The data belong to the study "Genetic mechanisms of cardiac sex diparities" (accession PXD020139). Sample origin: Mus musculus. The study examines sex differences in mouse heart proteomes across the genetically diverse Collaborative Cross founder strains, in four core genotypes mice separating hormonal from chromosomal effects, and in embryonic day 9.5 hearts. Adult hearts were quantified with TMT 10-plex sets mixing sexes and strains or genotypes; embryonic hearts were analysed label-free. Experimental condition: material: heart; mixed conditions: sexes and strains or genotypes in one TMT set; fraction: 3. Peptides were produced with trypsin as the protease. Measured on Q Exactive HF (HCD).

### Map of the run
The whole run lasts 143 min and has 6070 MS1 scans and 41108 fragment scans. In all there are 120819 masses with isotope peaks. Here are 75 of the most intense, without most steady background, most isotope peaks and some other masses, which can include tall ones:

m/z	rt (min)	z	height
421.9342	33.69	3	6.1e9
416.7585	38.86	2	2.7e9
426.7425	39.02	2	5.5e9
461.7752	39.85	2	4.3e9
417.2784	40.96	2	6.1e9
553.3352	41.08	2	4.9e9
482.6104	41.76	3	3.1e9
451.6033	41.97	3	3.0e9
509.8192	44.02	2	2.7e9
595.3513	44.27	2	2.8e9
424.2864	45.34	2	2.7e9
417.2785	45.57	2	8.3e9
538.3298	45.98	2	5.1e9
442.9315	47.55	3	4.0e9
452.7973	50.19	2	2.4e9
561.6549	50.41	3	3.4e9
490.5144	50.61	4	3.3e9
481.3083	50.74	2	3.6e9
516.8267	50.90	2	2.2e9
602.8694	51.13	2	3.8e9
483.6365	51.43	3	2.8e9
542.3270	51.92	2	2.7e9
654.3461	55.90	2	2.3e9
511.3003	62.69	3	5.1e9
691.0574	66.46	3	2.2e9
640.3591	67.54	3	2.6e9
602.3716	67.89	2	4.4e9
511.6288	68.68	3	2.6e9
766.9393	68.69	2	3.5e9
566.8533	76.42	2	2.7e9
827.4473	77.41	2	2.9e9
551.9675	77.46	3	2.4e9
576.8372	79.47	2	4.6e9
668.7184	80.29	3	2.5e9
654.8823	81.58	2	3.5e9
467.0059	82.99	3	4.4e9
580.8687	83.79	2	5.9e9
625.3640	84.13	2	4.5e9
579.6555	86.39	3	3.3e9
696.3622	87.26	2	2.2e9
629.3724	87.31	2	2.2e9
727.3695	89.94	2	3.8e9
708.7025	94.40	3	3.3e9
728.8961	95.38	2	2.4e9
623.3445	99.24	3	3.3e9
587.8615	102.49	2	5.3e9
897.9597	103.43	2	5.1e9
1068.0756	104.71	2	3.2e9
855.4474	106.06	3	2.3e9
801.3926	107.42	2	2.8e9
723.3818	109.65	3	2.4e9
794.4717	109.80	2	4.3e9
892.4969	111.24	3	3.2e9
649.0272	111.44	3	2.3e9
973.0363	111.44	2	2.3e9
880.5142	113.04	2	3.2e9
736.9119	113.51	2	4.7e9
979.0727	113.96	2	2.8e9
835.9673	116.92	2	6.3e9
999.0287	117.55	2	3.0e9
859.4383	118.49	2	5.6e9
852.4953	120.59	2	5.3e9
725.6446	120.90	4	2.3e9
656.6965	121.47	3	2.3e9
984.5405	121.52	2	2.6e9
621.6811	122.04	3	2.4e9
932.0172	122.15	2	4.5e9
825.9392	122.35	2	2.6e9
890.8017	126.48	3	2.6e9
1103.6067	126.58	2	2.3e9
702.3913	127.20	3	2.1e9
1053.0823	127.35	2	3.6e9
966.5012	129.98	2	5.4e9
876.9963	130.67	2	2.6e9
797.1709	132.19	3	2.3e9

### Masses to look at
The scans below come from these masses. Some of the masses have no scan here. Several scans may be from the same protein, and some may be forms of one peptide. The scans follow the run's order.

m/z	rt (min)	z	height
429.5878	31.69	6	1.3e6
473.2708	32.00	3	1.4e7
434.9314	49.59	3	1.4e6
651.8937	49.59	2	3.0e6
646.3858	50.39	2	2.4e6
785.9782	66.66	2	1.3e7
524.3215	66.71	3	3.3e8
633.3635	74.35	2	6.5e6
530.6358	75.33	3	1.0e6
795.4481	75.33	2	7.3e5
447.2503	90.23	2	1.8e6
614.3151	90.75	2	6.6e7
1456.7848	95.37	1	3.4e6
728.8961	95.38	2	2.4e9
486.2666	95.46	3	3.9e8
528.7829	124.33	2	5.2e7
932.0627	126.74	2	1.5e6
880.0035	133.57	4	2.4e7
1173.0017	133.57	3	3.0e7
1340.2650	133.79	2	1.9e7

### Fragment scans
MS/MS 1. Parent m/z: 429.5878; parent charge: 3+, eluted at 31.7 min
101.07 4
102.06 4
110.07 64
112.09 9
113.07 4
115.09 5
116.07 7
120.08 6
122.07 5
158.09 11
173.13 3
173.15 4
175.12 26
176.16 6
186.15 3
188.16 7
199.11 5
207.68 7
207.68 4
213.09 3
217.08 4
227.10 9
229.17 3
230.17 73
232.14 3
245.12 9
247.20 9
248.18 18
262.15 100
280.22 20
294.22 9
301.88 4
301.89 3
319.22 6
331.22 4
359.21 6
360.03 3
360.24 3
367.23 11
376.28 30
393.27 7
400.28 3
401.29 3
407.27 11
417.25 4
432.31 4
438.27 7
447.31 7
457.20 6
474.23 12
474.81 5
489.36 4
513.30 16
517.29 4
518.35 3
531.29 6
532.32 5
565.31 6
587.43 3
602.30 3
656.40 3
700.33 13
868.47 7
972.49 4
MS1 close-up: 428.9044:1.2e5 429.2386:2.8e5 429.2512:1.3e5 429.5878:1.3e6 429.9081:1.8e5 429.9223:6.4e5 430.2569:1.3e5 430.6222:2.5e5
Potential peptides:
1. [+229.1629]-K[+229.1629]PEPDSR (tentative)
What each peak is:
175.12,y1
262.15,y2
474.23,y4
700.33,y6
587.43,b1
294.22,b1^2
407.27,b3^2
513.30,b5^2
158.09,y1-17
245.12,y2-17
457.20,y4-17
102.06,imm E
112.09,imm R-17
230.17,whole tag

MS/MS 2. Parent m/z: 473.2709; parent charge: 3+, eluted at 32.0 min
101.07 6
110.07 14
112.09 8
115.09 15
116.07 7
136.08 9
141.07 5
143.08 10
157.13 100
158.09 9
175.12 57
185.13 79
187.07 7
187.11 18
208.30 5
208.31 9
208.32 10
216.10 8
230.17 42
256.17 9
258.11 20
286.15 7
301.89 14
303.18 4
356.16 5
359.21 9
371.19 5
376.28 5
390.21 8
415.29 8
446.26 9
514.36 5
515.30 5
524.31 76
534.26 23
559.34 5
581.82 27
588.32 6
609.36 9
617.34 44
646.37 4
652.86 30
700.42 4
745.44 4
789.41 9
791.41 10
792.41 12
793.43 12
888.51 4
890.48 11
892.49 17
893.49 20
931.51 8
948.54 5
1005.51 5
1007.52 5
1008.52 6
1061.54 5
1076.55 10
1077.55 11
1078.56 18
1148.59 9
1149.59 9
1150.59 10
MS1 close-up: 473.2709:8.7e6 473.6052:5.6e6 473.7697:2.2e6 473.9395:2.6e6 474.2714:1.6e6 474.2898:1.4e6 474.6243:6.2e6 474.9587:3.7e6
Potential peptides:
1. LAADVGK[+229.1629]GSSQR (firm)
What each peak is:
175.12,y1
303.18,y2
390.21,y3
534.26,y5
446.26,y6^2
948.54,y7
524.31,y8^2
581.82,y9^2
617.34,y10^2
652.86,y11^2
185.13,b2
256.17,b3
371.19,b4
158.09,y1-17
286.15,y2-17
931.51,y7-17
515.30,y8-18^2
157.13,a2
115.09,internal AA-28
143.08,internal AA
187.07,internal AD
216.10,internal SQ
258.11,internal AAD
415.29,internal GK[+229.1629]
514.36,internal VGK[+229.1629]
559.34,internal GK[+229.1629]GS
101.07,imm Q
112.09,imm R-17
230.17,whole tag

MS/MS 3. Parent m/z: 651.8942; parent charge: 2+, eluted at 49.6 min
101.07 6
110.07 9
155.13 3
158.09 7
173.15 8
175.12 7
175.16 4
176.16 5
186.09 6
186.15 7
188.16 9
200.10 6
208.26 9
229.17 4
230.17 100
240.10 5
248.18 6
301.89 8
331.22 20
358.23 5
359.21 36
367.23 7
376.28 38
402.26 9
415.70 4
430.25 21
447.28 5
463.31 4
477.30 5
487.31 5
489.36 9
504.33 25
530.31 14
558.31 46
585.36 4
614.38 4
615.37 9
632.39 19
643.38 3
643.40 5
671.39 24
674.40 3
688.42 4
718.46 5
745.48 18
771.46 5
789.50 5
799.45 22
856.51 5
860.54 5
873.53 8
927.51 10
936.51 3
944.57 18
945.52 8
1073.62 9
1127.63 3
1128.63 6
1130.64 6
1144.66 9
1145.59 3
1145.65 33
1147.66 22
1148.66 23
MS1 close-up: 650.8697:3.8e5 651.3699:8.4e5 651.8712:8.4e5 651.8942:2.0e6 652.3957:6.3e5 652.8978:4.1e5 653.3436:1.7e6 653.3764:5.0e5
Potential peptides:
1. [+229.1629]-EAQLQQK[+229.1629] (firm)
What each peak is:
376.28,y1
504.33,y2
632.39,y3
745.48,y4
873.53,y5
944.57,y6
359.21,b1
430.25,b2
558.31,b3
671.39,b4
799.45,b5
927.51,b6
487.31,y2-17
614.38,y3-18
615.37,y3-17
856.51,y5-17
331.22,a1
402.26,a2
530.31,a3
643.40,a4
771.46,a5
643.38,p-17^2
200.10,internal AQ
101.07,imm Q
230.17,whole tag

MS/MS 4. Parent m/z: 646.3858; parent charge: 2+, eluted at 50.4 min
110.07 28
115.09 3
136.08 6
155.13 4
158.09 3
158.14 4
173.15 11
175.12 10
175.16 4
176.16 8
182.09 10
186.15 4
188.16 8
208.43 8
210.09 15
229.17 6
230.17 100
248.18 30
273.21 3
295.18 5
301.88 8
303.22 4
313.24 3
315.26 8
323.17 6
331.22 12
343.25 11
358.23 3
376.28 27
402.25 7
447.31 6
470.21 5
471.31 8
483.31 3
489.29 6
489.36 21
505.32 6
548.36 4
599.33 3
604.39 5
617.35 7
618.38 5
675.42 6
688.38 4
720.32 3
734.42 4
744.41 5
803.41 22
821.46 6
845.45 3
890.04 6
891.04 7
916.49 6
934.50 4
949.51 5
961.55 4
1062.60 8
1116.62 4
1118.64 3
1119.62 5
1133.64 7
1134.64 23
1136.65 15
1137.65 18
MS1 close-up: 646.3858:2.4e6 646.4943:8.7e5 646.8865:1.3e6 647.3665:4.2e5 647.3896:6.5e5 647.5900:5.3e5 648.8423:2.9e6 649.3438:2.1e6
Potential peptides:
1. [+229.1629]-TASQADIK[+229.1629] (good)
What each peak is:
376.28,y1
489.36,y2
604.39,y3
675.42,y4
961.55,y7
331.22,b1
402.25,b2
489.29,b3
617.35,b4
688.38,b5
803.41,b6
916.49,b7
599.33,b4-18
303.22,a1
230.17,whole tag

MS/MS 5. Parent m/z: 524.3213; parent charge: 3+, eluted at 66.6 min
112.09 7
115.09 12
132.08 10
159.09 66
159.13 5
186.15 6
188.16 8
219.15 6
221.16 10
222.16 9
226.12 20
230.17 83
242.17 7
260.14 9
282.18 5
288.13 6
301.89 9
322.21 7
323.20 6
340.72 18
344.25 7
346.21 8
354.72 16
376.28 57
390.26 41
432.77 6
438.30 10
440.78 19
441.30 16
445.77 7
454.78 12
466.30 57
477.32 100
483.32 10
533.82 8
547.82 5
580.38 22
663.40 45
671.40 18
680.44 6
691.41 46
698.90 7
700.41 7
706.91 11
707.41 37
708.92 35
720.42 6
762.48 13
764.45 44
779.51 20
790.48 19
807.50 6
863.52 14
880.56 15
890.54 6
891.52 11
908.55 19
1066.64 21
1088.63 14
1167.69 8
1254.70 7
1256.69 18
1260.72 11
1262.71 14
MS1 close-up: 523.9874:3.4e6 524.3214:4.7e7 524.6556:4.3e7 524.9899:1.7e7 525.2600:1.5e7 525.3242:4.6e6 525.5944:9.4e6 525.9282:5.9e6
Potential peptides:
1. [+229.1629]-PRPQVTWTK[+229.1629] (good)
2. [+229.1629]-RFYIVWTK[+229.1629] (speculative)
What each peak is (first sequence):
376.28,y1
477.32,y2
663.40,y3
764.45,y4
863.52,y5
1088.63,y7
483.32,b2
242.17,b2^2
580.38,b3
354.72,b4^2
807.50,b5
908.55,b6
454.78,b6^2
547.82,b7^2
466.30,b2-17
282.18,b3-17^2
691.41,b4-17
346.21,b4-17^2
790.48,b5-17
890.54,b6-18
891.52,b6-17
445.77,b6-18^2
779.51,a5
880.56,a6
226.12,internal PQ
260.14,internal TW-28
288.13,internal TW
112.09,imm R-17
159.09,imm W
230.17,whole tag

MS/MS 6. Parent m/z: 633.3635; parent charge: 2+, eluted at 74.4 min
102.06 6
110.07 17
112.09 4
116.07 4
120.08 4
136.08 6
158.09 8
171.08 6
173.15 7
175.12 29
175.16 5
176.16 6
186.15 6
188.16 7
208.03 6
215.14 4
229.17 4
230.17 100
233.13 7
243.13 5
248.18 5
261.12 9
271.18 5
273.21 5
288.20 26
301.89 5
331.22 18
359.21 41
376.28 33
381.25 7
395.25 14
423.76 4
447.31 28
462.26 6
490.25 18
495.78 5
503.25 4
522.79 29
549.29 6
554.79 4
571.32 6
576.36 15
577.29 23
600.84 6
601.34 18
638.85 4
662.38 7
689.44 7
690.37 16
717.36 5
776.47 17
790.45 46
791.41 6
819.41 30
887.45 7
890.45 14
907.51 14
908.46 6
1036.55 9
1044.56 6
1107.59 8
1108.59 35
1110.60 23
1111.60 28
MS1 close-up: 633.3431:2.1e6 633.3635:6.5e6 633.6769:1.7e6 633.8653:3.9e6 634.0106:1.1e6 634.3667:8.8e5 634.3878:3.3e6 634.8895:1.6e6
Potential peptides:
1. [+229.1629]-EMSLEAK[+229.1629] (firm)
What each peak is:
376.28,y1
447.31,y2
576.36,y3
689.44,y4
776.47,y5
907.51,y6
359.21,b1
490.25,b2
577.29,b3
690.37,b4
819.41,b5
890.45,b6
331.22,a1
462.26,a2
549.29,a3
662.38,a4
791.41,a5
102.06,imm E
230.17,whole tag

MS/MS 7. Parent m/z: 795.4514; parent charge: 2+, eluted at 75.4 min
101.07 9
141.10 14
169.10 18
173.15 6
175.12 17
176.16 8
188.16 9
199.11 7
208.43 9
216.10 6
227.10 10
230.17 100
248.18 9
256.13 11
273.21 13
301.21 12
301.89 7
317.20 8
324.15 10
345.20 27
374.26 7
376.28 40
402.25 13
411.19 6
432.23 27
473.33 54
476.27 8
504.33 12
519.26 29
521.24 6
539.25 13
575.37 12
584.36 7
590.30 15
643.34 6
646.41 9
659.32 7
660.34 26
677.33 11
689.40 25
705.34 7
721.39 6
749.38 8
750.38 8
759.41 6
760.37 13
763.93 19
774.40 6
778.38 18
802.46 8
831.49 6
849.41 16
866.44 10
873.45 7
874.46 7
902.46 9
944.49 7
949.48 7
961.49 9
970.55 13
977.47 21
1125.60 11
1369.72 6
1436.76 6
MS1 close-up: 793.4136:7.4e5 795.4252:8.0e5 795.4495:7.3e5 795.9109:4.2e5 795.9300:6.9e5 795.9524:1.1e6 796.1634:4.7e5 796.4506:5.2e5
Potential peptides:
1. [+229.1629]-SDIDVNAAAGAK[+229.1629] (firm)
What each peak is:
376.28,y1
504.33,y3
575.37,y4
646.41,y5
831.49,y7
317.20,b1
432.23,b2
660.34,b4
759.41,b5
873.45,b6
944.49,b7
230.17,whole tag
874.46,b6 isotope

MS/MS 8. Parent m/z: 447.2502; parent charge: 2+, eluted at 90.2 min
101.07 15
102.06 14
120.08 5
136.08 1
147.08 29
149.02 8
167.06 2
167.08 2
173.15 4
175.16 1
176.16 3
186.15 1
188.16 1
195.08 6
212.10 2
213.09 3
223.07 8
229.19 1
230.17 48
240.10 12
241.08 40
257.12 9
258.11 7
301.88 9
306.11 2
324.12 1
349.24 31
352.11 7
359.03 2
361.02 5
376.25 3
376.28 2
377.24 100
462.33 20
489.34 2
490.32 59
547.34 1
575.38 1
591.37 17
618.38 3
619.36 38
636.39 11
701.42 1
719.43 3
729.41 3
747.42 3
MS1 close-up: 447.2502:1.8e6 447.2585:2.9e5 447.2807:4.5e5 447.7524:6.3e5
Potential peptides: unassigned

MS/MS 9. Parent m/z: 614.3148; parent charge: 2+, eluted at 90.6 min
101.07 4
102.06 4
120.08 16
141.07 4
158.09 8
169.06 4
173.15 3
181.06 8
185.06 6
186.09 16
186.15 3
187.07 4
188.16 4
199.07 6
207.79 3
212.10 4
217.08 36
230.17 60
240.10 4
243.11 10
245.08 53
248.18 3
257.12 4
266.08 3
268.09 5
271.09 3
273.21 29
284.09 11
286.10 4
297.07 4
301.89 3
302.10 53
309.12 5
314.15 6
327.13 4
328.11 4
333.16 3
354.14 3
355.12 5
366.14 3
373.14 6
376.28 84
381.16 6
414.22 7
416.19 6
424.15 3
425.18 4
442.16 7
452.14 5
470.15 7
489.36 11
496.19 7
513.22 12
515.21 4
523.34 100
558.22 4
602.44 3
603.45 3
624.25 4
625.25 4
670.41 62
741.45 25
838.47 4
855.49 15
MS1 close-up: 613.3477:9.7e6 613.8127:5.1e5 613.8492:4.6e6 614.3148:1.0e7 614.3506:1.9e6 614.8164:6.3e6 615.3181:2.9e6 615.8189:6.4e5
Potential peptides:
1. DEGANAFFK[+229.1629] (firm)
What each peak is:
376.28,y1
523.34,y2
670.41,y3
741.45,y4
855.49,y5
245.08,b2
302.10,b3
373.14,b4
558.22,b6
838.47,y5-17
284.09,b3-18
355.12,b4-18
470.15,b5-17
217.08,a2
158.09,internal AN-28
169.06,internal EG-18
186.09,internal AN
187.07,internal EG
243.11,internal GAN
257.12,internal ANA
314.15,internal GANA
333.16,internal NAF
102.06,imm E
120.08,imm F
230.17,whole tag

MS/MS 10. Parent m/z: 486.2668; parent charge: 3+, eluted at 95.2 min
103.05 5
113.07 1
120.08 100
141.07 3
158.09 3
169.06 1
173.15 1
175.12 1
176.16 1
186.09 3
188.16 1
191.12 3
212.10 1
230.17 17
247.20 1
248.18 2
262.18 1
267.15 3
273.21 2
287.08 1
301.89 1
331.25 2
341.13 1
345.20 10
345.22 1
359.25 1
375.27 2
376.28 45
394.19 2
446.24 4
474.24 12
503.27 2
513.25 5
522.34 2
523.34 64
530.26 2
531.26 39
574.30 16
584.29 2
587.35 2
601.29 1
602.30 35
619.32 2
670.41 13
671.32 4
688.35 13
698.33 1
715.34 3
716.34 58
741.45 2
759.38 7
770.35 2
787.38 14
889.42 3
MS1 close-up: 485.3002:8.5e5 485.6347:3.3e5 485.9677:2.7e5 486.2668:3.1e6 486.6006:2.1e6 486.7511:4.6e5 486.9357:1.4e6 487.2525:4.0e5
Compared with scan 9, the neutral mass is about 229.16 Da heavier. Recurring here: that scan's y1, y2, y3 and y4. Shifted by that mass: scan 9's b2 to 474.24, b3 to 531.26, b4 to 602.30, b6 to 787.38.
Potential peptides:
1. [+229.1629]-DEGANAFFK[+229.1629] (firm)
What each peak is:
376.28,y1
523.34,y2
262.18,y2^2
670.41,y3
741.45,y4
345.20,b1
474.24,b2
531.26,b3
602.30,b4
716.34,b5
787.38,b6
359.25,y1-17
513.25,b3-18
584.29,b4-18
698.33,b5-18
770.35,b6-17
446.24,a2
503.27,a3
574.30,a4
688.35,a5
759.38,a6
158.09,internal AN-28
186.09,internal AN
120.08,imm F
230.17,whole tag

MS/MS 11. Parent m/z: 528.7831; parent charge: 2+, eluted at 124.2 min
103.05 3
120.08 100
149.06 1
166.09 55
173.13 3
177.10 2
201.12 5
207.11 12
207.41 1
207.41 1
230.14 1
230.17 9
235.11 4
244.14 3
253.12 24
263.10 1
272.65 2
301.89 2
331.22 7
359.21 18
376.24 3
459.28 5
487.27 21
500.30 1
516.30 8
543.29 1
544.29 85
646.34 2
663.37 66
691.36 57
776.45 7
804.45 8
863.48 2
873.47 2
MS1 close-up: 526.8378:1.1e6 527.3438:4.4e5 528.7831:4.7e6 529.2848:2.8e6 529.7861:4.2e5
Potential peptides:
1. [+229.1629]-EQGFLSF (firm)
What each peak is:
166.09,y1
253.12,y2
359.21,b1
487.27,b2
544.29,b3
691.36,b4
804.45,b5
235.11,y2-18
873.47,b6-18
331.22,a1
459.28,a2
516.30,a3
663.37,a4
776.45,a5
173.13,internal LS-28
201.12,internal LS
120.08,imm F
230.17,whole tag

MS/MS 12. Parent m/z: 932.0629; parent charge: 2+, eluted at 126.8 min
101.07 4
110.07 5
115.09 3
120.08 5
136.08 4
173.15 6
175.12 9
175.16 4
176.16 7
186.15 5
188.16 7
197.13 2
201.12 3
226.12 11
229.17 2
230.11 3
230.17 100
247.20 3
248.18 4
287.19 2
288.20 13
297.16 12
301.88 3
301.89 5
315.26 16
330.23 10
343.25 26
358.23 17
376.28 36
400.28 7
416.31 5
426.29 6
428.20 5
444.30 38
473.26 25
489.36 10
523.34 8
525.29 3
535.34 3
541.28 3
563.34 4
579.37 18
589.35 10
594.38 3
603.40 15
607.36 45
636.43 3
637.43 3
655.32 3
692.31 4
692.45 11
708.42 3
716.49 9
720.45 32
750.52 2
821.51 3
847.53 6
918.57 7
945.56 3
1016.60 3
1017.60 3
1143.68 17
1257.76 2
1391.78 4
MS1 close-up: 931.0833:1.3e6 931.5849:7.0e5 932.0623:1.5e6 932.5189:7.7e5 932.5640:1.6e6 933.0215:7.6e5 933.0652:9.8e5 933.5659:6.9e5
Potential peptides:
1. [+229.1629]-LTYLPQAMLNLK[+229.1629] (firm)
What each peak is:
376.28,y1
489.36,y2
603.40,y3
716.49,y4
847.53,y5
918.57,y6
1143.68,y8
343.25,b1
444.30,b2
607.36,b3
720.45,b4
945.56,b6
1016.60,b7
426.29,b2-18
589.35,b3-18
315.26,a1
416.31,a2
579.37,a3
692.45,a4
226.12,internal PQ
297.16,internal PQA
428.20,internal PQAM
541.28,internal PQAML
655.32,internal PQAMLN
101.07,imm Q
136.08,imm Y
230.17,whole tag
1017.60,b7 isotope

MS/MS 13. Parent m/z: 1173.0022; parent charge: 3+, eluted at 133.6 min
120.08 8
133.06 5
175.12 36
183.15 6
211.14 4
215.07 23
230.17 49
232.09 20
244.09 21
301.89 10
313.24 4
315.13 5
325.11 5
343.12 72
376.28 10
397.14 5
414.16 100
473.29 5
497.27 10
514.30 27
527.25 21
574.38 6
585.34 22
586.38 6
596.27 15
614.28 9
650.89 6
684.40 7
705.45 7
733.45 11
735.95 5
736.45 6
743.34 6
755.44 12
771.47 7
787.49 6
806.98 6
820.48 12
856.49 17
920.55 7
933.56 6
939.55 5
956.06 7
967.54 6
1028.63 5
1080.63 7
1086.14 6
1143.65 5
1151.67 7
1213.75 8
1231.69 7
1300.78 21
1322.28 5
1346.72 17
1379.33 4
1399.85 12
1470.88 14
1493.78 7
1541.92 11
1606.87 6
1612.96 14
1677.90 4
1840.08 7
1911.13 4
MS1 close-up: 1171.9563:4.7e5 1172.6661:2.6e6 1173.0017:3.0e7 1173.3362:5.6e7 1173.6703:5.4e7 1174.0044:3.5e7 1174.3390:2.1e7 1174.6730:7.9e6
Potential peptides:
1. [+42.0106]-GDQALSFLK[+229.1629]DFLAGGIAAAVSK[+229.1629]TAVAPIER (firm)
What each peak is:
175.12,y1
514.30,y4
585.34,y5
684.40,y6
755.44,y7
856.49,y8
1213.75,y9
1300.78,y10
650.89,y10^2
1399.85,y11
1470.88,y12
735.95,y12^2
1541.92,y13
771.47,y13^2
1612.96,y14
806.98,y14^2
1840.08,y17
920.55,y17^2
1911.13,y18
956.06,y18^2
1086.14,y20^2
1143.65,y21^2
1322.28,y22^2
215.07,b2
343.12,b3
414.16,b4
527.25,b5
614.28,b6
1231.69,b9
1346.72,b10
1493.78,b11
1606.87,b12
1677.90,b13
497.27,y4-17
325.11,b3-18
397.14,b4-17
596.27,b6-18
743.34,b7-18
315.13,a3
183.15,internal PI-28
211.14,internal PI
244.09,internal DQ
473.29,internal K[+229.1629]D
586.38,internal LK[+229.1629]D
705.45,internal SFLK[+229.1629]
733.45,internal FLK[+229.1629]D
120.08,imm F
230.17,whole tag
736.45,y12^2 isotope

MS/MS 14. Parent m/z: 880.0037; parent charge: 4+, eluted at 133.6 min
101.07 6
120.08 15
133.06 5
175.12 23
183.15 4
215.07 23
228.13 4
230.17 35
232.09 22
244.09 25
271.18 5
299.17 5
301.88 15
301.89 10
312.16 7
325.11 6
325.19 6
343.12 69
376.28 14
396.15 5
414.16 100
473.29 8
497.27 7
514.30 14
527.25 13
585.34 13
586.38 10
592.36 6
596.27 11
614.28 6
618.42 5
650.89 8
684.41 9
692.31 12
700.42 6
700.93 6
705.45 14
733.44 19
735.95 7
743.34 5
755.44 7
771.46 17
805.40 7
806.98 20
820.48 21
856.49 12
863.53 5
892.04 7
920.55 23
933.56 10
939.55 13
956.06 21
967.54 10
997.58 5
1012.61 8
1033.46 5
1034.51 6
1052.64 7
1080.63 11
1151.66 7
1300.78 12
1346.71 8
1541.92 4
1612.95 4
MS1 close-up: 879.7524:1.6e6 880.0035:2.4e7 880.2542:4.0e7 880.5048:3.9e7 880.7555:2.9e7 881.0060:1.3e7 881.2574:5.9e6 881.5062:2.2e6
The same neutral mass as scan 13, in a different charge state and at about the same time. Shared peaks include that scan's y10^2, y12^2, y13, y13^2, y14, y14^2, y17^2 and y18^2.
Potential peptides:
1. [+42.0106]-GDQALSFLK[+229.1629]DFLAGGIAAAVSK[+229.1629]TAVAPIER (firm)
What each peak is:
175.12,y1
514.30,y4
585.34,y5
684.41,y6
755.44,y7
856.49,y8
1300.78,y10
650.89,y10^2
700.42,y11^2
735.95,y12^2
1541.92,y13
771.46,y13^2
1612.95,y14
806.98,y14^2
863.53,y15^2
892.04,y16^2
920.55,y17^2
956.06,y18^2
1012.61,y19^2
997.58,y25^3
215.07,b2
343.12,b3
414.16,b4
527.25,b5
614.28,b6
1346.71,b10
497.27,y4-17
325.11,b3-18
396.15,b4-18
596.27,b6-18
743.34,b7-18
228.13,internal GGI
244.09,internal DQ
299.17,internal LAGG
473.29,internal K[+229.1629]D
586.38,internal LK[+229.1629]D
618.42,internal FLK[+229.1629]
705.45,internal SFLK[+229.1629]
733.44,internal FLK[+229.1629]D
101.07,imm Q
120.08,imm F
230.17,whole tag
700.93,y11^2 isotope

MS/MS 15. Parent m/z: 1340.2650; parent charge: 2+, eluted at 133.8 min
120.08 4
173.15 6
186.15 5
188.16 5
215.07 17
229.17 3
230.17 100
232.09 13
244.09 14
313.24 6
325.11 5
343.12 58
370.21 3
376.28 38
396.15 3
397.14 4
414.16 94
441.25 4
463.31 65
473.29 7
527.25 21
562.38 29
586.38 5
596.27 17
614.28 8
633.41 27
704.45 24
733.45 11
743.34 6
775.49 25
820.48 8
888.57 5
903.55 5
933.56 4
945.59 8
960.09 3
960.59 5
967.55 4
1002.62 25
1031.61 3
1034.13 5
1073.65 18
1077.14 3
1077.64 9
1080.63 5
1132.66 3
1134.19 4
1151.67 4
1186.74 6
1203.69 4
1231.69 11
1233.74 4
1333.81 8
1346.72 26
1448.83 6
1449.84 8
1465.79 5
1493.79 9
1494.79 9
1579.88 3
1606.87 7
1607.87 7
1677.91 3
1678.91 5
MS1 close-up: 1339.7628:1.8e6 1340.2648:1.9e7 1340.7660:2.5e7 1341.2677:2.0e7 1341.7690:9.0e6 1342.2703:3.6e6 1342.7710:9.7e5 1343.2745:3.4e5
Compared with scan 13, the neutral mass is about 837.47 Da lighter. The peaks in common include scan 13's b4, b5, b6, b9, b10, b11, b12 and b13. Moved by the same mass: scan 13's y9 to 376.28 (y1 here), y10 to 463.31 (y2 here), y11 to 562.38 (y3 here), y12 to 633.41 (y4 here), y13 to 704.45 (y5 here).
Potential peptides:
1. [+42.0106]-GDQALSFLK[+229.1629]DFLAGGIAAAVSK[+229.1629] (firm)
What each peak is:
376.28,y1
463.31,y2
562.38,y3
633.41,y4
704.45,y5
775.49,y6
888.57,y7
945.59,y8
1002.62,y9
1073.65,y10
1186.74,y11
1333.81,y12
1448.83,y13
903.55,y14^2
960.09,y15^2
1077.14,y17^2
215.07,b2
343.12,b3
414.16,b4
527.25,b5
614.28,b6
1231.69,b9
1346.72,b10
1493.79,b11
1606.87,b12
1677.91,b13
325.11,b3-18
396.15,b4-18
397.14,b4-17
596.27,b6-18
743.34,b7-18
1203.69,a9
1465.79,a11
244.09,internal DQ
473.29,internal K[+229.1629]D
586.38,internal LK[+229.1629]D
733.45,internal FLK[+229.1629]D
120.08,imm F
230.17,whole tag
960.59,y15^2 isotope
1449.84,y13 isotope
1494.79,b11 isotope
1607.87,b12 isotope
1678.91,b13 isotope

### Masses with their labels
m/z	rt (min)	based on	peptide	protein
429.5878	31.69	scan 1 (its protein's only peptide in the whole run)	[+229.1629]-K[+229.1629]PEPDSR (only a guess)	Ly6g6f, if the peptide is right (rests on one peptide)
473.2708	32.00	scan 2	LAADVGK[+229.1629]GSSQR	Slc25a4
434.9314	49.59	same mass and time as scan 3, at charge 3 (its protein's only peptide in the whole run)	[+229.1629]-EAQLQQK[+229.1629]	Mrpl55 (rests on one peptide)
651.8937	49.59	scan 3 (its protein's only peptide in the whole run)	[+229.1629]-EAQLQQK[+229.1629]	Mrpl55 (rests on one peptide)
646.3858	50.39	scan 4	[+229.1629]-TASQADIK[+229.1629]	-
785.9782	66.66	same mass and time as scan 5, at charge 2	[+229.1629]-PRPQVTWTK[+229.1629]	-
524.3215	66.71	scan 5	[+229.1629]-PRPQVTWTK[+229.1629]	-
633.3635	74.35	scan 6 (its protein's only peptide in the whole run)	[+229.1629]-EMSLEAK[+229.1629]	Znf512 (rests on one peptide)
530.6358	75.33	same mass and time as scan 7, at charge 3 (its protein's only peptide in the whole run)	[+229.1629]-SDIDVNAAAGAK[+229.1629]	Clasp2 (rests on one peptide)
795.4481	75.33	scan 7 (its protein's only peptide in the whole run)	[+229.1629]-SDIDVNAAAGAK[+229.1629]	Clasp2 (rests on one peptide)
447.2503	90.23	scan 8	not assigned	-
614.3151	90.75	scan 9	DEGANAFFK[+229.1629]	Slc25a4
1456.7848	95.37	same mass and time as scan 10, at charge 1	[+229.1629]-DEGANAFFK[+229.1629]	Slc25a4
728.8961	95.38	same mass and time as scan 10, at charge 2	[+229.1629]-DEGANAFFK[+229.1629]	Slc25a4
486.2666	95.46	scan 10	[+229.1629]-DEGANAFFK[+229.1629]	Slc25a4
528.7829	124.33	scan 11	[+229.1629]-EQGFLSF	Slc25a4
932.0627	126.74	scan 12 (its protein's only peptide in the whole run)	[+229.1629]-LTYLPQAMLNLK[+229.1629]	Lrrc2 (rests on one peptide)
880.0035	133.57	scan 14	[+42.0106]-GDQALSFLK[+229.1629]DFLAGGIAAAVSK[+229.1629]TAVAPIER	Slc25a4
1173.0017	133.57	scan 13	[+42.0106]-GDQALSFLK[+229.1629]DFLAGGIAAAVSK[+229.1629]TAVAPIER	Slc25a4
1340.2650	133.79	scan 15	[+42.0106]-GDQALSFLK[+229.1629]DFLAGGIAAAVSK[+229.1629]	Slc25a4

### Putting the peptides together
- Scans 2, 9, 10, 11, 13, 14 and 15: 5 peptides of ADP/ATP translocase 1 (Slc25a4, P48962). These scans cover residues 2-31, 64-70, 141-152 and 264-272 of its 298 residues.